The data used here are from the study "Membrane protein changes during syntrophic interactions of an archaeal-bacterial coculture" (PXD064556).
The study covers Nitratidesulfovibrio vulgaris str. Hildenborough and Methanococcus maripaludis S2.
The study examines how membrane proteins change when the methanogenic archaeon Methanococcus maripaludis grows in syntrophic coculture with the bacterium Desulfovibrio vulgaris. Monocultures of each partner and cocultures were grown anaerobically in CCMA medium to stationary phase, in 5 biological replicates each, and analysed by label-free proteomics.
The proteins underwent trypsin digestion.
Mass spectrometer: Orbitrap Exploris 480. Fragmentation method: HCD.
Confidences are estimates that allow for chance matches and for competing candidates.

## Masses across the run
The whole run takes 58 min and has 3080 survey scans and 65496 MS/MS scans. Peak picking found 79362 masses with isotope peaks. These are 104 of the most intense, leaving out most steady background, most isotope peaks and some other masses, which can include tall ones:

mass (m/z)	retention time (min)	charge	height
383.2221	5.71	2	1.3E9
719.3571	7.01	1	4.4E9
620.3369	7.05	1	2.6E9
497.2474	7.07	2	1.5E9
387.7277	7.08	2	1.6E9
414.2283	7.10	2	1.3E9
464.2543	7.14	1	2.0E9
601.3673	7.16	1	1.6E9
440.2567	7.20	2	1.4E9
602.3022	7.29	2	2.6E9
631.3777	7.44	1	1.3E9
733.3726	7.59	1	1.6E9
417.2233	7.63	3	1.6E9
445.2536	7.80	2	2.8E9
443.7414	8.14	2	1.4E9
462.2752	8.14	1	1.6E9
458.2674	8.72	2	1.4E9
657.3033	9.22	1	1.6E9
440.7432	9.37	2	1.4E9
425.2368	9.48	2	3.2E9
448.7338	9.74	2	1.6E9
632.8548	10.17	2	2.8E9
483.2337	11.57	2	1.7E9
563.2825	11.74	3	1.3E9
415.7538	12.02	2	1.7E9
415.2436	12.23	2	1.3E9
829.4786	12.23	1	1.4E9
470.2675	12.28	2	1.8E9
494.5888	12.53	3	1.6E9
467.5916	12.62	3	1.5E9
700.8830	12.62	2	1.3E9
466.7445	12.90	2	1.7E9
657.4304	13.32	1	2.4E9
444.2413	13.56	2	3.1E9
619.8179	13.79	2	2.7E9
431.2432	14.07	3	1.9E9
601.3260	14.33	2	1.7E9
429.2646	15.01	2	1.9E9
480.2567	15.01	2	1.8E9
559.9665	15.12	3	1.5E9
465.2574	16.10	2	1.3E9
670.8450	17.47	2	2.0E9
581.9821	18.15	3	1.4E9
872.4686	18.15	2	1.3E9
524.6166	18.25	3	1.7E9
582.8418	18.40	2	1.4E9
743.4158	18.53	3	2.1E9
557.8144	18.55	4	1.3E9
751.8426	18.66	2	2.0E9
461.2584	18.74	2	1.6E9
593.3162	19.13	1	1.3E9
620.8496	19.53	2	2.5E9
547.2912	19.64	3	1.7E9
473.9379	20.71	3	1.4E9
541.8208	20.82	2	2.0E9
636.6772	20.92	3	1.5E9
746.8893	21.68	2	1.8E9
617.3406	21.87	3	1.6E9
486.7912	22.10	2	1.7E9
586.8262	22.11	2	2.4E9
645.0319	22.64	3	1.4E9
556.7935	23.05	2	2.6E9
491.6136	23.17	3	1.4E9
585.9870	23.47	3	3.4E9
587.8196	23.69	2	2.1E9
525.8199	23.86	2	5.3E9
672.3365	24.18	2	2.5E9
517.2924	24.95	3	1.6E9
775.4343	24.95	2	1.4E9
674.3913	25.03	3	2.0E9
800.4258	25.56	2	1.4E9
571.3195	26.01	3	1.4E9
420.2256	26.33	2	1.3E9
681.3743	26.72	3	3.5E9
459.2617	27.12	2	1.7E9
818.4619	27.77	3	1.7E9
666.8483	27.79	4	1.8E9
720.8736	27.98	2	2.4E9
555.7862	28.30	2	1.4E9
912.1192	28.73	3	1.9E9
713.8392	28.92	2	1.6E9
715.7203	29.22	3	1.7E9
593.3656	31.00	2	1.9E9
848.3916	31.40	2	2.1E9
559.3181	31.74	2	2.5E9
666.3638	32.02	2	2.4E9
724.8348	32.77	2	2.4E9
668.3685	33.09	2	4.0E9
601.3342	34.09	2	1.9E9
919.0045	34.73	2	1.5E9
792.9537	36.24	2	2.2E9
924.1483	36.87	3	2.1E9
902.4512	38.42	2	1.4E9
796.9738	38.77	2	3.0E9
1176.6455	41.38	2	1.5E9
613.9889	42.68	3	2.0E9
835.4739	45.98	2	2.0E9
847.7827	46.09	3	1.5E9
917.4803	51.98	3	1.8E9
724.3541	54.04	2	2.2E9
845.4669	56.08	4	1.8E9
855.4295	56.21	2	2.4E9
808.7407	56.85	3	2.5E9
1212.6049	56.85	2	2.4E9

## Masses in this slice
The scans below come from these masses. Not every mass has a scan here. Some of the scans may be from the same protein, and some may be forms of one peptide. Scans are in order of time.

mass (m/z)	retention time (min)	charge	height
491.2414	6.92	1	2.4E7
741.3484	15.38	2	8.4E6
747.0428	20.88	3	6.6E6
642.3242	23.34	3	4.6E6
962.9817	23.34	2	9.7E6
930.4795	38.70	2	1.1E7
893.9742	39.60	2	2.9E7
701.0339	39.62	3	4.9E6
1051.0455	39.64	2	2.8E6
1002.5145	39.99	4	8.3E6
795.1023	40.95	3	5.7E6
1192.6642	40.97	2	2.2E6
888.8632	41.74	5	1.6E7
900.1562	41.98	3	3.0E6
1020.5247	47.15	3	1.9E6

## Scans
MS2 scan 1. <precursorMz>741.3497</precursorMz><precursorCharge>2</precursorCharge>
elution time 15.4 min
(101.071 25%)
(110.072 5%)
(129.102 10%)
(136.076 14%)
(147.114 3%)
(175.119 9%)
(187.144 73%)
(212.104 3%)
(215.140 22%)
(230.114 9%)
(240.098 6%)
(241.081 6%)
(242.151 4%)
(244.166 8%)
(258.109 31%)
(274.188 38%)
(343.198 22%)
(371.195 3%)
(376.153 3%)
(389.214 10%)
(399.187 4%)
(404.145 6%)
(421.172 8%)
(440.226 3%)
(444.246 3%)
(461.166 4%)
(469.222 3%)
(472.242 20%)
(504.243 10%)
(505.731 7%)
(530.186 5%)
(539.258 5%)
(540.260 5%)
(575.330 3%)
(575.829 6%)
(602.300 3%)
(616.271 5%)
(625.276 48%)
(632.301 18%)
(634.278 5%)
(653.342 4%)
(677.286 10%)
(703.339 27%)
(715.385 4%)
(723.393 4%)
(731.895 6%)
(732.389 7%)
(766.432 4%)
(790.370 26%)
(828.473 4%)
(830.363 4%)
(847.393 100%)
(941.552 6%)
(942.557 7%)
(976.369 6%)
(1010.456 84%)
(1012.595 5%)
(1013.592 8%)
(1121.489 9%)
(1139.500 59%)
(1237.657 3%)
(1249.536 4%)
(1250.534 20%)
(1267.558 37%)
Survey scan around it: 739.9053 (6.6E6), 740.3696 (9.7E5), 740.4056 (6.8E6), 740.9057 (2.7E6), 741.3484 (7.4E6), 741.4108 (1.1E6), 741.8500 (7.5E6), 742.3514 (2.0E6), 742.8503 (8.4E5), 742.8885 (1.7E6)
Putative peptide: TIQEYGSAQDDVR
Match confidence: 99%
Also possible: none found
Source protein: GTP cyclohydrolase III (gch3, Q6M066)
Peak annotations: [(101.071, "Q immonium"), (136.076, "Y immonium"), (175.119, "y1"), (187.144, "a2"), (215.140, "b2"), (230.114, "int(QE-CO)"), (240.098, "int(QE-H2O)"), (242.151, "int(IQ)"), (258.109, "int(QE)"), (274.188, "y2"), (343.198, "b3"), (371.195, "int(IQE)"), (389.214, "y3"), (421.172, "int(QEY)"), (444.246, "a4"), (472.242, "b4"), (504.243, "y4"), (505.731, "y9^2"), (625.276, "y11-H2O^2"), (632.301, "y5"), (634.278, "y11^2"), (703.339, "y6"), (790.370, "y7"), (830.363, "y8-NH3"), (847.393, "y8"), (1010.456, "y9"), (1121.489, "y10-H2O"), (1139.500, "y10"), (1249.536, "y11-H2O"), (1250.534, "y11-NH3"), (1267.558, "y11")]

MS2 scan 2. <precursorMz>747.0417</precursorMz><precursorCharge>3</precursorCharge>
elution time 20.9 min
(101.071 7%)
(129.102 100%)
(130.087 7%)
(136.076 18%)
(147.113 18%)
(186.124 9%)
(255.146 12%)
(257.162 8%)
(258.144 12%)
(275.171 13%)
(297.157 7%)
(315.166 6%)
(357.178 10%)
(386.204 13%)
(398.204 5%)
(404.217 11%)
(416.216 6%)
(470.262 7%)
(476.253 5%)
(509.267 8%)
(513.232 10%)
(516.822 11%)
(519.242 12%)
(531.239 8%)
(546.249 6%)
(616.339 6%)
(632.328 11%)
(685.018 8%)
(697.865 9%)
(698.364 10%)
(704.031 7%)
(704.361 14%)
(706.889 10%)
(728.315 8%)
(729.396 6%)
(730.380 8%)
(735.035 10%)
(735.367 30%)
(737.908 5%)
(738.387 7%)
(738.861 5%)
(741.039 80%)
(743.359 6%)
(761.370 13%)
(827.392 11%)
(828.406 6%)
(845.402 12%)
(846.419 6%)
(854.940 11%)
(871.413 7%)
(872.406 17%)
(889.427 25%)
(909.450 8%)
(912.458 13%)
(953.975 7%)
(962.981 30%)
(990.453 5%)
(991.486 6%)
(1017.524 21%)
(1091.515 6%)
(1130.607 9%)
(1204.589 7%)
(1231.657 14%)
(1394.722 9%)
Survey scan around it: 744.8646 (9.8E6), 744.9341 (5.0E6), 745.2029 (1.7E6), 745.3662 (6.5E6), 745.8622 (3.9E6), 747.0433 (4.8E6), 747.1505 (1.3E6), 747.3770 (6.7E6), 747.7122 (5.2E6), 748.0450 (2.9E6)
Putative peptide: EGKTDSQVYTLKQEIDEQK
Match confidence: 99%
Also possible: none found
Source protein: GTP cyclohydrolase III (gch3, Q6M066)
Peak annotations: [(101.071, "Q immonium"), (129.102, "y1-H2O"), (130.087, "y1-NH3"), (136.076, "Y immonium"), (147.113, "y1"), (186.124, "int(GK)"), (257.162, "y2-H2O"), (258.144, "y2-NH3"), (275.171, "y2"), (297.157, "b3-H2O"), (315.166, "b3"), (386.204, "y3-H2O"), (398.204, "b4-H2O"), (404.217, "y3"), (416.216, "b4"), (509.267, "y8^2"), (513.232, "b5-H2O"), (519.242, "y4"), (531.239, "b5"), (546.249, "b10-H2O^2"), (616.339, "y10^2"), (632.328, "y5"), (685.018, "y17^3"), (697.865, "y11^2"), (698.364, "y11^2 iso1"), (704.031, "y18^3"), (704.361, "y18^3 iso1"), (728.315, "b7-H2O"), (738.387, "y12-H2O^2"), (741.039, "parent-H2O^3"), (743.359, "y6-H2O"), (761.370, "y6"), (827.392, "b8-H2O"), (845.402, "b8"), (854.940, "y14^2"), (871.413, "y7-H2O"), (872.406, "y7-NH3"), (889.427, "y7"), (909.450, "b16-H2O^2"), (912.458, "y15^2"), (953.975, "y16-H2O^2"), (962.981, "y16^2"), (990.453, "b9-H2O"), (1017.524, "y8"), (1091.515, "b10-H2O"), (1130.607, "y9"), (1204.589, "b11-H2O"), (1231.657, "y10"), (1394.722, "y11")]

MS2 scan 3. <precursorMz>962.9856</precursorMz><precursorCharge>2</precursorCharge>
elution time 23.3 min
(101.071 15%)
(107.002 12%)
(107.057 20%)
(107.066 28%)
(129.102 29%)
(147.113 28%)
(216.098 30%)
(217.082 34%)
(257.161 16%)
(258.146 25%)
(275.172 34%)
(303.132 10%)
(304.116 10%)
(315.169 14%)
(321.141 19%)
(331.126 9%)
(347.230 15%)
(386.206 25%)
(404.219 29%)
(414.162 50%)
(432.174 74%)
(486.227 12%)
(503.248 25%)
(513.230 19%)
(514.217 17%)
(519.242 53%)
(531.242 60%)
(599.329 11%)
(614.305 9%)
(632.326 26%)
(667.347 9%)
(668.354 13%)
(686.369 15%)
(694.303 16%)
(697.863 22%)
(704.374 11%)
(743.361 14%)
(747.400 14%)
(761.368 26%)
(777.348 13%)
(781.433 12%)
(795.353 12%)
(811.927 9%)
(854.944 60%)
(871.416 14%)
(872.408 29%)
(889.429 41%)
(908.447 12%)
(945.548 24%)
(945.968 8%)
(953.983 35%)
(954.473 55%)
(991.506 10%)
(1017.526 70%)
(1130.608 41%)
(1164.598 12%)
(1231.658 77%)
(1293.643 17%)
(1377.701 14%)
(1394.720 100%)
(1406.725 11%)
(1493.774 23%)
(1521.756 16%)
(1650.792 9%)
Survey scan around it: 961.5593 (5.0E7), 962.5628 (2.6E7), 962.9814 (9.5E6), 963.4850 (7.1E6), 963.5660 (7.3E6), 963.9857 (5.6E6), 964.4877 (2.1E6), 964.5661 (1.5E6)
Compared with scan 2, the neutral mass is about 314.15 Da lighter. Shared peaks include scan 2's y6, y7, y8, y9, y10, y11, y11^2 and y14^2.
Putative peptide: TDSQVYTLKQEIDEQK
Match confidence: 99%
Also possible: none found
Source protein: GTP cyclohydrolase III (gch3, Q6M066)
Peak annotations: [(101.071, "Q immonium"), (129.102, "y1-H2O"), (147.113, "y1"), (216.098, "int(SQ)"), (217.082, "b2"), (257.161, "y2-H2O"), (258.146, "y2-NH3"), (275.172, "y2"), (304.116, "b3"), (315.169, "int(SQV)"), (331.126, "int(DSQ)"), (386.206, "y3-H2O"), (404.219, "y3"), (414.162, "b4-H2O"), (432.174, "b4"), (503.248, "a5"), (513.230, "b5-H2O"), (514.217, "b5-NH3"), (519.242, "y4"), (531.242, "b5"), (632.326, "y5"), (694.303, "b6"), (697.863, "y11^2"), (743.361, "y6-H2O"), (747.400, "y12^2"), (761.368, "y6"), (777.348, "b7-H2O"), (795.353, "b7"), (854.944, "y14^2"), (871.416, "y7-H2O"), (872.408, "y7-NH3"), (889.429, "y7"), (908.447, "b8"), (953.983, "parent-H2O^2"), (954.473, "parent-NH3^2"), (1017.526, "y8"), (1130.608, "y9"), (1164.598, "b10"), (1231.658, "y10"), (1293.643, "b11"), (1377.701, "y11-NH3"), (1394.720, "y11"), (1406.725, "b12"), (1493.774, "y12"), (1521.756, "b13"), (1650.792, "b14")]

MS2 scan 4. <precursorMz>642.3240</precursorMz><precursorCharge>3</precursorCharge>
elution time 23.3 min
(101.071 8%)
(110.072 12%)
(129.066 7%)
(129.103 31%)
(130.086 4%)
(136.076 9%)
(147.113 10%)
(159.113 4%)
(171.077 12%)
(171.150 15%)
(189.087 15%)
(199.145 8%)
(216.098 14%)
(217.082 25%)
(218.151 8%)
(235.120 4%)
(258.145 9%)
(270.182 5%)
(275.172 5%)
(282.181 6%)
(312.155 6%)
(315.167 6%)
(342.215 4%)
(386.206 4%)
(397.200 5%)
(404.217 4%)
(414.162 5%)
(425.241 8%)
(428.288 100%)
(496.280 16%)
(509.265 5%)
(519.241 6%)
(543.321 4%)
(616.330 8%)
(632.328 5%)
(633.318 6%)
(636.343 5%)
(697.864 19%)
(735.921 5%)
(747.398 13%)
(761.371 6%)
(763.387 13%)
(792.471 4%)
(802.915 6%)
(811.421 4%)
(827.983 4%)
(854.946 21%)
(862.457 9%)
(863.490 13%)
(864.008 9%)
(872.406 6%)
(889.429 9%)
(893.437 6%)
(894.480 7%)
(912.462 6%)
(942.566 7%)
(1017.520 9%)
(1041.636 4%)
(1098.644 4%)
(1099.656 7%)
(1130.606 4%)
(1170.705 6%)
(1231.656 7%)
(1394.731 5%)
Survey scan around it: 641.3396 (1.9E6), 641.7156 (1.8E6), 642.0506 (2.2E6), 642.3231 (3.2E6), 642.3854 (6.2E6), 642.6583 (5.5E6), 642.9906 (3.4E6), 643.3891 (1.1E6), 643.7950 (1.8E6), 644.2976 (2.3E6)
Same neutral mass as scan 3, at another charge and at about the same time. The peaks in common include scan 3's y7, y8, y9, y10, y11, y11^2, y12^2 and y14^2.
Putative peptide: TDSQVYTLKQEIDEQK
Match confidence: 99%
Also possible: none found
Source protein: GTP cyclohydrolase III (gch3, Q6M066)
Peak annotations: [(101.071, "Q immonium"), (129.103, "y1-H2O"), (130.086, "y1-NH3"), (136.076, "Y immonium"), (147.113, "y1"), (189.087, "a2"), (217.082, "b2"), (258.145, "y2-NH3"), (275.172, "y2"), (315.167, "int(SQV)"), (386.206, "y3-H2O"), (404.217, "y3"), (414.162, "b4-H2O"), (509.265, "y8^2"), (519.241, "y4"), (616.330, "y10^2"), (632.328, "y5"), (697.864, "y11^2"), (747.398, "y12^2"), (761.371, "y6"), (802.915, "y13-NH3^2"), (811.421, "y13^2"), (854.946, "y14^2"), (872.406, "y7-NH3"), (889.429, "y7"), (912.462, "y15^2"), (1017.520, "y8"), (1130.606, "y9"), (1231.656, "y10"), (1394.731, "y11")]

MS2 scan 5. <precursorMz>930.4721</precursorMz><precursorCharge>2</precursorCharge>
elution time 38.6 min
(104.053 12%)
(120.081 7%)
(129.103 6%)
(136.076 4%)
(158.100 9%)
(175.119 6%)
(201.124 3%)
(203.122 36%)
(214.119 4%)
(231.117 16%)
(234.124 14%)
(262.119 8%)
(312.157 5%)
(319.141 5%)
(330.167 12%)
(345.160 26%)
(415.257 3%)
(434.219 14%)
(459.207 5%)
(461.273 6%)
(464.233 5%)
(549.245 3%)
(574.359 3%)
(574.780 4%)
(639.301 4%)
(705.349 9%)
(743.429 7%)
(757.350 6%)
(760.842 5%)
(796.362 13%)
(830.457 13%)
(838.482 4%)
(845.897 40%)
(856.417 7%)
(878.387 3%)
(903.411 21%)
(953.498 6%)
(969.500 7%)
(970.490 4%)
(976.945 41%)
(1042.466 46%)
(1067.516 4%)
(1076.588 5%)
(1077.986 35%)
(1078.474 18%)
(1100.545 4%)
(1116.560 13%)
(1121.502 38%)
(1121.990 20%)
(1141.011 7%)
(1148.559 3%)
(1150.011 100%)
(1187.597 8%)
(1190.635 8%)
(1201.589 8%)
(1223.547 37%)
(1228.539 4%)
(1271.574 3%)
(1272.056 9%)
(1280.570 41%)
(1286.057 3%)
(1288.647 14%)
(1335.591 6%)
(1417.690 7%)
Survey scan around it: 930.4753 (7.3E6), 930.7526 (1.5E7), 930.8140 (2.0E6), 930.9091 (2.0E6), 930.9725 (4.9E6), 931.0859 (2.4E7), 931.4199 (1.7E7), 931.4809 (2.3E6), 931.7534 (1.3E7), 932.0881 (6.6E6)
Putative peptide: LTDLETAYDTYLSVQK
Match confidence: 90%
Also possible: none found
Source protein: GTP cyclohydrolase III (gch3, Q6M066)
Peak annotations: [(129.103, "y1-H2O"), (136.076, "Y immonium"), (312.157, "b3-H2O"), (330.167, "b3"), (461.273, "y4"), (574.359, "y5"), (953.498, "y8"), (1116.560, "y9"), (1187.597, "y10"), (1288.647, "y11"), (1417.690, "y12")]
Apparently also in the isolation window: ERGAEVDVIMTPNSVNFVSPLMVQR, charge 3, m/z 930.15; its peaks: y1 175.119, y6 743.429, b7 757.350, y7 830.457, b8 856.417, b9 969.500, b10 1100.545, y10 1190.635, b11 1201.589

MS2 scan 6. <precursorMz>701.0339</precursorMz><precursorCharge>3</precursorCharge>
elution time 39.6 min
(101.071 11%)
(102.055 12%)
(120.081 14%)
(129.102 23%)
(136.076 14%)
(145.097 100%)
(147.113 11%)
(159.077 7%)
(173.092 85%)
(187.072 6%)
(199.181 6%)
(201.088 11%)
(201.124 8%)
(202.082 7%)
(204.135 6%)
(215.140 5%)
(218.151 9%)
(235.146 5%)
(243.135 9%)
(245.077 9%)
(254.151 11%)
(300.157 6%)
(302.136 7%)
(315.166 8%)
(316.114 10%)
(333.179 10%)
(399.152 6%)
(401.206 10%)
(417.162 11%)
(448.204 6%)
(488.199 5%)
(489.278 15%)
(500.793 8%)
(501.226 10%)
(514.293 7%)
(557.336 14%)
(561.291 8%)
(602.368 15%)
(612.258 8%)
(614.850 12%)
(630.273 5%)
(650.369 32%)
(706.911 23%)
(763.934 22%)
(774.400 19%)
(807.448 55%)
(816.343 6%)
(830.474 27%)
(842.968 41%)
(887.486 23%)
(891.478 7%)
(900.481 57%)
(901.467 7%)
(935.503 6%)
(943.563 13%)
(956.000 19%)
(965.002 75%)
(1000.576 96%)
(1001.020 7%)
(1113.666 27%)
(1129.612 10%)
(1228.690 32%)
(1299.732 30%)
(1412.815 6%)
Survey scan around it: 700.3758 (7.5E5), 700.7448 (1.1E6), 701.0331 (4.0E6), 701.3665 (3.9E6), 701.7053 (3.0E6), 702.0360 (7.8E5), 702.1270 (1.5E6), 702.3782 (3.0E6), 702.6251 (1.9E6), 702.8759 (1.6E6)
Putative peptide: TAEDASNLADIGLEVIREGK
Match confidence: 99%
Also possible: none found
Source protein: GTP cyclohydrolase III (gch3, Q6M066)
Peak annotations: [(102.055, "E immonium"), (129.102, "y1-H2O"), (145.097, "a2"), (147.113, "y1"), (159.077, "int(AS)"), (173.092, "b2"), (187.072, "int(DA)"), (201.088, "int(AE)"), (202.082, "int(SN)"), (204.135, "y2"), (215.140, "int(LE-CO)"), (243.135, "int(LE)"), (245.077, "int(ED)"), (300.157, "int(LAD)"), (302.136, "b3"), (315.166, "y3-H2O"), (316.114, "int(AED)"), (333.179, "y3"), (399.152, "b4-H2O"), (417.162, "b4"), (488.199, "b5"), (489.278, "y4"), (500.793, "y9^2"), (557.336, "y10^2"), (602.368, "y5"), (614.850, "y11^2"), (650.369, "y12^2"), (706.911, "y13^2"), (763.934, "y14^2"), (807.448, "y15^2"), (830.474, "y7"), (842.968, "y16^2"), (891.478, "y17-H2O^2"), (900.481, "y17^2"), (943.563, "y8"), (956.000, "y18-H2O^2"), (965.002, "y18^2"), (1000.576, "y9"), (1113.666, "y10"), (1228.690, "y11"), (1299.732, "y12"), (1412.815, "y13")]

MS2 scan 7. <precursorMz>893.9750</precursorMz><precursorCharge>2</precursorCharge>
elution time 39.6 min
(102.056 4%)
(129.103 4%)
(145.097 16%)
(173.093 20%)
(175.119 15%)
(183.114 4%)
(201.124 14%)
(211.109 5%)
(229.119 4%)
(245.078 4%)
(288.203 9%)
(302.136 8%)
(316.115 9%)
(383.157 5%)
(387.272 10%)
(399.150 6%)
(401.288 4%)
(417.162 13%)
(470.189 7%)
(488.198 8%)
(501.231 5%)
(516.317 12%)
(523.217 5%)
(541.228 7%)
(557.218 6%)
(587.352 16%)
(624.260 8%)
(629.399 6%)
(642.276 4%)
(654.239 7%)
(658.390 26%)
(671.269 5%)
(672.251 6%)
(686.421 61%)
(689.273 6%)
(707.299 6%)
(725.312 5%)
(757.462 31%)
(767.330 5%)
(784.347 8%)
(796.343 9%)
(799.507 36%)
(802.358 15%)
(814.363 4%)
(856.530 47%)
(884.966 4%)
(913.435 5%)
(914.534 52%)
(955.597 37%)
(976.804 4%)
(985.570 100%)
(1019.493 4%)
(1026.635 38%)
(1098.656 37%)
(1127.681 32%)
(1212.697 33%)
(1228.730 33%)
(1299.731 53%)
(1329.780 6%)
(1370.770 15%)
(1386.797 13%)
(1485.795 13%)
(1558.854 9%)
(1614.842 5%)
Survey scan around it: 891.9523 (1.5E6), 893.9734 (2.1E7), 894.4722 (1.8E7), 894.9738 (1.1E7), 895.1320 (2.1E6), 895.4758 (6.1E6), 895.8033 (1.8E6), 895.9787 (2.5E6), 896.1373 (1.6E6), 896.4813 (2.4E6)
Compared with scan 6, this peptide measures about 314.14 Da lighter. The peaks in common include scan 6's b2, b3, b4 and b5. Shifted by that mass: that scan's y7 to 516.317 (y4 here), y9 to 686.421 (y6 here), y10 to 799.507 (y7 here), y11 to 914.534 (y8 here), y12 to 985.570 (y9 here).
Putative peptide: TAEDASNLADIGLEVIR
Match confidence: 90%
Also possible: none found
Source protein: GTP cyclohydrolase III (gch3, Q6M066)
Peak annotations: [(102.056, "E immonium"), (145.097, "a2"), (173.093, "b2"), (175.119, "y1"), (245.078, "int(ED)"), (288.203, "y2"), (302.136, "b3"), (316.115, "int(AED)"), (387.272, "y3"), (399.150, "b4-H2O"), (417.162, "b4"), (470.189, "b5-H2O"), (488.198, "b5"), (516.317, "y4"), (557.218, "b6-H2O"), (629.399, "y5"), (671.269, "b7-H2O"), (672.251, "b7-NH3"), (686.421, "y6"), (689.273, "b7"), (784.347, "b8-H2O"), (799.507, "y7"), (802.358, "b8"), (884.966, "parent-H2O^2"), (914.534, "y8"), (985.570, "y9"), (1098.656, "y10"), (1212.697, "y11"), (1299.731, "y12"), (1370.770, "y13"), (1485.795, "y14"), (1614.842, "y15")]
Apparently also in the isolation window: EVGDGTTTAVVVAGELLR, charge 2, m/z 893.99; its peaks: b2 229.119, y3 401.288, y5 587.352, y6 658.390, y7 757.462, y8 856.530, y9 955.597, y10 1026.635, y11 1127.681, y12 1228.730, y13 1329.780, y14 1386.797, y16 1558.854

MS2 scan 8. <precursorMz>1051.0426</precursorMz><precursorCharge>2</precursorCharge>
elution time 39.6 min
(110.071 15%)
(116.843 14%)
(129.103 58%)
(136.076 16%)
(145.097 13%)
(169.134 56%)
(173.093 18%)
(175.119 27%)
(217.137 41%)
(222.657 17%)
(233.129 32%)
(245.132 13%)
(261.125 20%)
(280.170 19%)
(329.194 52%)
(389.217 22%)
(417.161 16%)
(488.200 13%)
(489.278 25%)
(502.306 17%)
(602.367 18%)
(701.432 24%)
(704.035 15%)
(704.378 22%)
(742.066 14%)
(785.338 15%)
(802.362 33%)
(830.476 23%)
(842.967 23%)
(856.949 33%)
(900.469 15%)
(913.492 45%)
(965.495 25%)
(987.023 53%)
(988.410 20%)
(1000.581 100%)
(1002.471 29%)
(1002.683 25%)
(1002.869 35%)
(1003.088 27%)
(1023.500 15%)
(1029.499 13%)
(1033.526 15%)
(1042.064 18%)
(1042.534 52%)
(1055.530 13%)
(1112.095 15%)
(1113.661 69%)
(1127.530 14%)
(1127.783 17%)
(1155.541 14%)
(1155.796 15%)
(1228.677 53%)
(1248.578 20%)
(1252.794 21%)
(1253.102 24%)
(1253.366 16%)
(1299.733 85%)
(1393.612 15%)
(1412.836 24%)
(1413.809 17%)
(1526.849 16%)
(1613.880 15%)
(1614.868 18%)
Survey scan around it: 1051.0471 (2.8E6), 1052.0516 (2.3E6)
Same neutral mass as scan 6, in a different charge state and at about the same time. Recurring here: that scan's y7, y9, y10, y11, y12, y13, y16^2 and y17^2.
Putative peptide: TAEDASNLADIGLEVIREGK
Match confidence: 99%
Also possible: none found
Source protein: GTP cyclohydrolase III (gch3, Q6M066)
Peak annotations: [(129.103, "y1-H2O"), (145.097, "a2"), (173.093, "b2"), (417.161, "b4"), (488.200, "b5"), (489.278, "y4"), (602.367, "y5"), (701.432, "y6"), (785.338, "b8-NH3"), (802.362, "b8"), (830.476, "y7"), (842.967, "y16^2"), (900.469, "y17^2"), (988.410, "b10"), (1000.581, "y9"), (1042.534, "parent-NH3^2"), (1113.661, "y10"), (1228.677, "y11"), (1299.733, "y12"), (1412.836, "y13"), (1526.849, "y14"), (1613.880, "y15")]

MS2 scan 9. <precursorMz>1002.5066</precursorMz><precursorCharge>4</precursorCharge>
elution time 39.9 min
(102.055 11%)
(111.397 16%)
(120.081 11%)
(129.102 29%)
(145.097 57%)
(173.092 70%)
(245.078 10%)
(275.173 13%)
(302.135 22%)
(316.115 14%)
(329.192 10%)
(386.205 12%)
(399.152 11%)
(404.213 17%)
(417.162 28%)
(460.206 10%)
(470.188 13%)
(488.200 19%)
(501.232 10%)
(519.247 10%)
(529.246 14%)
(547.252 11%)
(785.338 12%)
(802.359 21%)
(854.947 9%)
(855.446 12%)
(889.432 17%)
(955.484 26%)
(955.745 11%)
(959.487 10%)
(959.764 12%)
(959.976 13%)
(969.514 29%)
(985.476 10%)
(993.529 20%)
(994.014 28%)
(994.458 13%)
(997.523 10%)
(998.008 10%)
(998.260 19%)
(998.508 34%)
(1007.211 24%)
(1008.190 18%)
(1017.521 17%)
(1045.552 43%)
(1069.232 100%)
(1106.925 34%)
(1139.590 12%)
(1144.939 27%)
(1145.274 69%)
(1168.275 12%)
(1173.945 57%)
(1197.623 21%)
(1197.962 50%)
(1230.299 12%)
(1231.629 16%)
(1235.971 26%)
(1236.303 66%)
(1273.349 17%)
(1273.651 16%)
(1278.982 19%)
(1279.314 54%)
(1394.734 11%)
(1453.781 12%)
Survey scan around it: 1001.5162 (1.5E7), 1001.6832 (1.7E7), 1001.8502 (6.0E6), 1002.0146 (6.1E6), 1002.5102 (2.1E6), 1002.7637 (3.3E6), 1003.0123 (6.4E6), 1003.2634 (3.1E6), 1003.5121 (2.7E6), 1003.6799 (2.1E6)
Compared with scan 2, this peptide measures about 1767.89 Da heavier. Shared peaks include that scan's y2, y3, y4, y7, y8, y11 and y14^2.
Putative peptide: TAEDASNLADIGLEVIREGKTDSQVYTLKQEIDEQK
Match confidence: 99%
Also possible: none found
Source protein: GTP cyclohydrolase III (gch3, Q6M066)
Peak annotations: [(102.055, "E immonium"), (129.102, "y1-H2O"), (145.097, "a2"), (173.092, "b2"), (245.078, "int(ED)"), (275.173, "y2"), (302.135, "b3"), (316.115, "int(AED)"), (386.205, "y3-H2O"), (399.152, "b4-H2O"), (404.213, "y3"), (417.162, "b4"), (460.206, "a5"), (470.188, "b5-H2O"), (488.200, "b5"), (501.232, "y4-H2O"), (519.247, "y4"), (785.338, "b8-NH3"), (802.359, "b8"), (854.947, "y14^2"), (855.446, "y14^2 iso1"), (889.432, "y7"), (959.487, "y34^4"), (969.514, "y25^3"), (997.523, "b28^3"), (998.008, "parent-H2O^4"), (998.260, "parent-NH3^4"), (998.508, "parent-NH3^4 iso1"), (1007.211, "y26^3"), (1017.521, "y8"), (1045.552, "y27^3"), (1069.232, "y28^3"), (1106.925, "y29^3"), (1144.939, "y30^3"), (1145.274, "y30^3 iso1"), (1173.945, "y31^3"), (1197.623, "y32^3"), (1197.962, "y32^3 iso1"), (1235.971, "y33^3"), (1236.303, "y33^3 iso1"), (1278.982, "y34^3"), (1279.314, "y34^3 iso1"), (1394.734, "y11"), (1453.781, "y25^2")]

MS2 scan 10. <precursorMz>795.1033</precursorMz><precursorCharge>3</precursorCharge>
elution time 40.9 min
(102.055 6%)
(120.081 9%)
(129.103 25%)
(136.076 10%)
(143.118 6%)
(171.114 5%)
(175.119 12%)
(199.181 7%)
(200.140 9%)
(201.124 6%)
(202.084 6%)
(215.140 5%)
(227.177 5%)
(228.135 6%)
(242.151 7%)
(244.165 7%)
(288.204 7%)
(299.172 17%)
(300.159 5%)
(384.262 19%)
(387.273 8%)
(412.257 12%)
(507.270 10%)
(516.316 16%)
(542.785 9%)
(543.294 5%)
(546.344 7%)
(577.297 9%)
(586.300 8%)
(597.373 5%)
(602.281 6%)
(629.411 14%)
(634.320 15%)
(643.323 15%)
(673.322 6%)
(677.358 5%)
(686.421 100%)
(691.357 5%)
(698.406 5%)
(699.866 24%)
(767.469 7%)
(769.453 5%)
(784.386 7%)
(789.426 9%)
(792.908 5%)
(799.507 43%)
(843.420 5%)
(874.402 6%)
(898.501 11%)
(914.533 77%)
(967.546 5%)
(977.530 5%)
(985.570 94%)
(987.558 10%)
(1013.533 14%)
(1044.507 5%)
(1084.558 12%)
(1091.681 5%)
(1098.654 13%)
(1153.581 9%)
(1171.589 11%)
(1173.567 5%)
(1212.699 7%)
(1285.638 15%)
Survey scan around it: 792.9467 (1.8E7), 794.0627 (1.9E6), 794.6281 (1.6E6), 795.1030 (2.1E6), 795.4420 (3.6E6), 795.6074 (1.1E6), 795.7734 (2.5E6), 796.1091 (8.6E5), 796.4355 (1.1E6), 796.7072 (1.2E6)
Against scan 7, this peptide measures about 596.35 Da heavier. Recurring here: that scan's y3, y4, y6, y7, y8, y9, y10 and y11. Shifted by that mass: that scan's b2 to 769.453 (b9 here), b3 to 898.501 (b10 here), b4 to 1013.533 (b11 here), b5 to 1084.558 (b12 here), b7 to 1285.638 (b14 here).
Putative peptide: AGIGIGKTAEDASNLADIGLEVIR
Match confidence: 99%
Also possible: none found
Source protein: GTP cyclohydrolase III (gch3, Q6M066)
Peak annotations: [(102.055, "E immonium"), (143.118, "int(GI-CO)"), (171.114, "int(GI)"), (175.119, "y1"), (200.140, "int(NL-CO)"), (202.084, "int(SN)"), (228.135, "int(NL)"), (242.151, "b3"), (288.204, "y2"), (299.172, "b4"), (384.262, "a5"), (387.273, "y3"), (412.257, "b5"), (507.270, "b11^2"), (516.316, "y4"), (542.785, "b12^2"), (577.297, "b13-H2O^2"), (586.300, "b13^2"), (597.373, "b7"), (634.320, "b14-H2O^2"), (643.323, "b14^2"), (686.421, "y6"), (691.357, "b15-NH3^2"), (699.866, "b15^2"), (769.453, "b9"), (784.386, "b17-NH3^2"), (789.426, "parent-NH3^3"), (792.908, "b17^2"), (799.507, "y7"), (898.501, "b10"), (914.533, "y8"), (977.530, "y19-H2O^2"), (985.570, "y9"), (1013.533, "b11"), (1084.558, "b12"), (1098.654, "y10"), (1153.581, "b13-H2O"), (1171.589, "b13"), (1212.699, "y11"), (1285.638, "b14")]

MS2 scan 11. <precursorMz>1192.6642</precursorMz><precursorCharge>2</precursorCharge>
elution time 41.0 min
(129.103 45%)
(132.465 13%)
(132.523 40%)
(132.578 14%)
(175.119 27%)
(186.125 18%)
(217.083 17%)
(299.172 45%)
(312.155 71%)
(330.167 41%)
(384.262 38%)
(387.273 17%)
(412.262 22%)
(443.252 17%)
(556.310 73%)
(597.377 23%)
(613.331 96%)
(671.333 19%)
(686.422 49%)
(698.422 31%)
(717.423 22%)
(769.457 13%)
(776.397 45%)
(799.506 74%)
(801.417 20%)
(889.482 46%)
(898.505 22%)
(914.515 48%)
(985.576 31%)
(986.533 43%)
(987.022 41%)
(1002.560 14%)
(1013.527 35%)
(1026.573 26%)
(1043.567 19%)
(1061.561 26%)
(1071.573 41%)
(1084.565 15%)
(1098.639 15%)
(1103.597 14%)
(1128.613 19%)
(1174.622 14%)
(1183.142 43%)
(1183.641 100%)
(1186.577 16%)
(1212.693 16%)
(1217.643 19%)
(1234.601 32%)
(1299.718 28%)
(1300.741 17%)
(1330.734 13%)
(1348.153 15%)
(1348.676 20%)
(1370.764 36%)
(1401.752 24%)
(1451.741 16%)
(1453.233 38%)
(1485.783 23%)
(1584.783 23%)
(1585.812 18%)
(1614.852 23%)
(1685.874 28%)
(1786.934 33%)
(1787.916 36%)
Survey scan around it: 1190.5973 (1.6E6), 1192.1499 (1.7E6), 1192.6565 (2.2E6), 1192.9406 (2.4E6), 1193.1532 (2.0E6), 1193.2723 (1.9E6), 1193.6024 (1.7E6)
Putative peptide: AGIGIGKTAEDASNLADIGLEVIR with an M+1 precursor
Match confidence: 90%
Also possible: none found
Source protein: GTP cyclohydrolase III (gch3, Q6M066)
Peak annotations: [(175.119, "y1"), (186.125, "int(GK)"), (299.172, "b4"), (384.262, "a5"), (387.273, "y3"), (412.262, "b5"), (597.377, "b7"), (686.422, "y6"), (698.422, "b8"), (769.457, "b9"), (799.506, "y7"), (898.505, "b10"), (914.515, "y8"), (985.576, "y9"), (986.533, "y19^2"), (1013.527, "b11"), (1071.573, "y21^2"), (1084.565, "b12"), (1098.639, "y10"), (1183.142, "parent-H2O^2"), (1183.641, "parent-NH3^2"), (1212.693, "y11"), (1299.718, "y12"), (1370.764, "y13"), (1451.741, "b16-H2O"), (1485.783, "y14"), (1584.783, "b17"), (1614.852, "y15"), (1685.874, "y16"), (1786.934, "y17")]

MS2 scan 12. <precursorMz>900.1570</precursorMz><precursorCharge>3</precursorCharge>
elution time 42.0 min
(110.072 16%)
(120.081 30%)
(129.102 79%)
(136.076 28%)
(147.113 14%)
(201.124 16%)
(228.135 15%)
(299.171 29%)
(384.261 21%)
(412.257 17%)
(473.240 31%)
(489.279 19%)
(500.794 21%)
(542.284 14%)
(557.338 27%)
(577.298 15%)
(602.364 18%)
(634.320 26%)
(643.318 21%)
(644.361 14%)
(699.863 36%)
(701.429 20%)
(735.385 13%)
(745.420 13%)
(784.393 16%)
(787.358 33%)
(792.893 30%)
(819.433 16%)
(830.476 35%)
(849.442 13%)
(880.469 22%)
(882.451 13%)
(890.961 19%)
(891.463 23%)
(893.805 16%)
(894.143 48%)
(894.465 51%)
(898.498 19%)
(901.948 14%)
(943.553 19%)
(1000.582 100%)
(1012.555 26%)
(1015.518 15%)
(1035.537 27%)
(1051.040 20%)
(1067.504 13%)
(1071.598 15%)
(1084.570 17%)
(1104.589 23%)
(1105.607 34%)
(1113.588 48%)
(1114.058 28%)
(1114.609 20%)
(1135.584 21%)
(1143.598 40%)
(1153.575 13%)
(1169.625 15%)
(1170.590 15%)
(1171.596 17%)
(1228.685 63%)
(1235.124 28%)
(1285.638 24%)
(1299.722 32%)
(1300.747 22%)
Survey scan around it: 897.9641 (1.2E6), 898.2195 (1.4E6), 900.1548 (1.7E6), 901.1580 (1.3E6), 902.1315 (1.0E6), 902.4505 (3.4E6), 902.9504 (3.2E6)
Putative peptide: AGIGIGKTAEDASNLADIGLEVIREGK with an M+1 precursor
Match confidence: 99%
Also possible: none found
Source protein: GTP cyclohydrolase III (gch3, Q6M066)
Peak annotations: [(129.102, "y1-H2O"), (147.113, "y1"), (228.135, "int(NL)"), (299.171, "b4"), (384.261, "a5"), (412.257, "b5"), (489.279, "y4"), (500.794, "y9^2"), (557.338, "y10^2"), (577.298, "b13-H2O^2"), (602.364, "y5"), (634.320, "b14-H2O^2"), (643.318, "b14^2"), (699.863, "b15^2"), (701.429, "y6"), (735.385, "b16^2"), (784.393, "b17-NH3^2"), (792.893, "b17^2"), (819.433, "y24^3"), (830.476, "y7"), (849.442, "b18^2"), (891.463, "y17-H2O^2"), (893.805, "parent-H2O^3"), (894.143, "parent-NH3^3"), (898.498, "b10"), (943.553, "y8"), (1000.582, "y9"), (1051.040, "y20^2"), (1084.570, "b12"), (1143.598, "y22^2"), (1153.575, "b13-H2O"), (1171.596, "b13"), (1228.685, "y11"), (1285.638, "b14"), (1299.722, "y12")]

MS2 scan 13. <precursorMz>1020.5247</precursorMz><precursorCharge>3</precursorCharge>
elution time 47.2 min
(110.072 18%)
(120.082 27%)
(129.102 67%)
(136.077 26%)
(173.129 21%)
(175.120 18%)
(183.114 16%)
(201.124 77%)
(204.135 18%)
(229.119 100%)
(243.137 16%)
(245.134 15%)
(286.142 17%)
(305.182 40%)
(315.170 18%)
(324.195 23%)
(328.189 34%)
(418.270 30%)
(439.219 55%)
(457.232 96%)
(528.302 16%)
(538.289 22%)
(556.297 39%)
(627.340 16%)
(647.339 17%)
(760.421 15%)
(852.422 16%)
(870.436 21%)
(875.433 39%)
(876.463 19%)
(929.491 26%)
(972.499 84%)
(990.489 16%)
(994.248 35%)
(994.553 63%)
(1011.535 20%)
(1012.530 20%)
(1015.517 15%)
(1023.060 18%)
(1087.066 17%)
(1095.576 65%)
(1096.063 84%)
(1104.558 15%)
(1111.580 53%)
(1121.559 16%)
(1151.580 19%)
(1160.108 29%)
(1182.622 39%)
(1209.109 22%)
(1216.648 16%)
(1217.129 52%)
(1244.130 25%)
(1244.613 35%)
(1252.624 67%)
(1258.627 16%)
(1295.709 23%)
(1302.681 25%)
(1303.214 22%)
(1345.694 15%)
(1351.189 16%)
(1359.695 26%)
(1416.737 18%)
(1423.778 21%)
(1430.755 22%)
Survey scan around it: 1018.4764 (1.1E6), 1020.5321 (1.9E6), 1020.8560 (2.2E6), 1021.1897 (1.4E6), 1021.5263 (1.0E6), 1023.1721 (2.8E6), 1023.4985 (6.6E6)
Putative peptide: EVLDVANEFVSNGYVQLAHVDINDITGK
Match confidence: 99%
Also possible: none found
Source protein: GTP cyclohydrolase III (gch3, Q6M066)
Peak annotations: [(110.072, "H immonium"), (120.082, "F immonium"), (129.102, "y1-H2O"), (136.077, "Y immonium"), (201.124, "a2"), (204.135, "y2"), (229.119, "b2"), (286.142, "int(DVA)"), (305.182, "y3"), (315.170, "y6-H2O^2"), (324.195, "b3-H2O"), (328.189, "int(VLD)"), (418.270, "y4"), (439.219, "b4-H2O"), (457.232, "b4"), (528.302, "a5"), (538.289, "b5-H2O"), (556.297, "b5"), (627.340, "b6"), (647.339, "y6"), (760.421, "y7"), (852.422, "b8-H2O"), (870.436, "b8"), (875.433, "y8"), (972.499, "y18^2"), (1087.066, "y20-NH3^2"), (1095.576, "y20^2"), (1111.580, "y10"), (1151.580, "y21-NH3^2"), (1160.108, "y21^2"), (1182.622, "y11"), (1217.129, "y22^2"), (1244.130, "y23-NH3^2"), (1252.624, "y23^2"), (1295.709, "y12"), (1351.189, "y25-NH3^2"), (1359.695, "y25^2"), (1423.778, "y13")]

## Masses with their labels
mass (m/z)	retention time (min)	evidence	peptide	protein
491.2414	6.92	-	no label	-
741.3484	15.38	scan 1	TIQEYGSAQDDVR	gch3
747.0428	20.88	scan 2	EGKTDSQVYTLKQEIDEQK	gch3
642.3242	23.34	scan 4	TDSQVYTLKQEIDEQK	gch3
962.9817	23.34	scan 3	TDSQVYTLKQEIDEQK	gch3
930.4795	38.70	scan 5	LTDLETAYDTYLSVQK	gch3
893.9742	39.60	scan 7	TAEDASNLADIGLEVIR	gch3
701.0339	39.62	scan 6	TAEDASNLADIGLEVIREGK	gch3
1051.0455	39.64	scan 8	TAEDASNLADIGLEVIREGK	gch3
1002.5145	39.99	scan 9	TAEDASNLADIGLEVIREGKTDSQVYTLKQEIDEQK	gch3
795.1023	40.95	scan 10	AGIGIGKTAEDASNLADIGLEVIR	gch3
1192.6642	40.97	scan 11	AGIGIGKTAEDASNLADIGLEVIR with an M+1 precursor	gch3
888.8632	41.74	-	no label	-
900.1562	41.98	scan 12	AGIGIGKTAEDASNLADIGLEVIREGK with an M+1 precursor	gch3
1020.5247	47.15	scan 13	EVLDVANEFVSNGYVQLAHVDINDITGK	gch3

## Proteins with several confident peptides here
- Scans 1, 2, 3, 4, 5, 6, 7, 8, 9, 10, 11, 12 and 13: 10 peptides of GTP cyclohydrolase III (gch3, Q6M066). These scans cover residues 104-116, 118-161 and 214-256 of its 266 residues.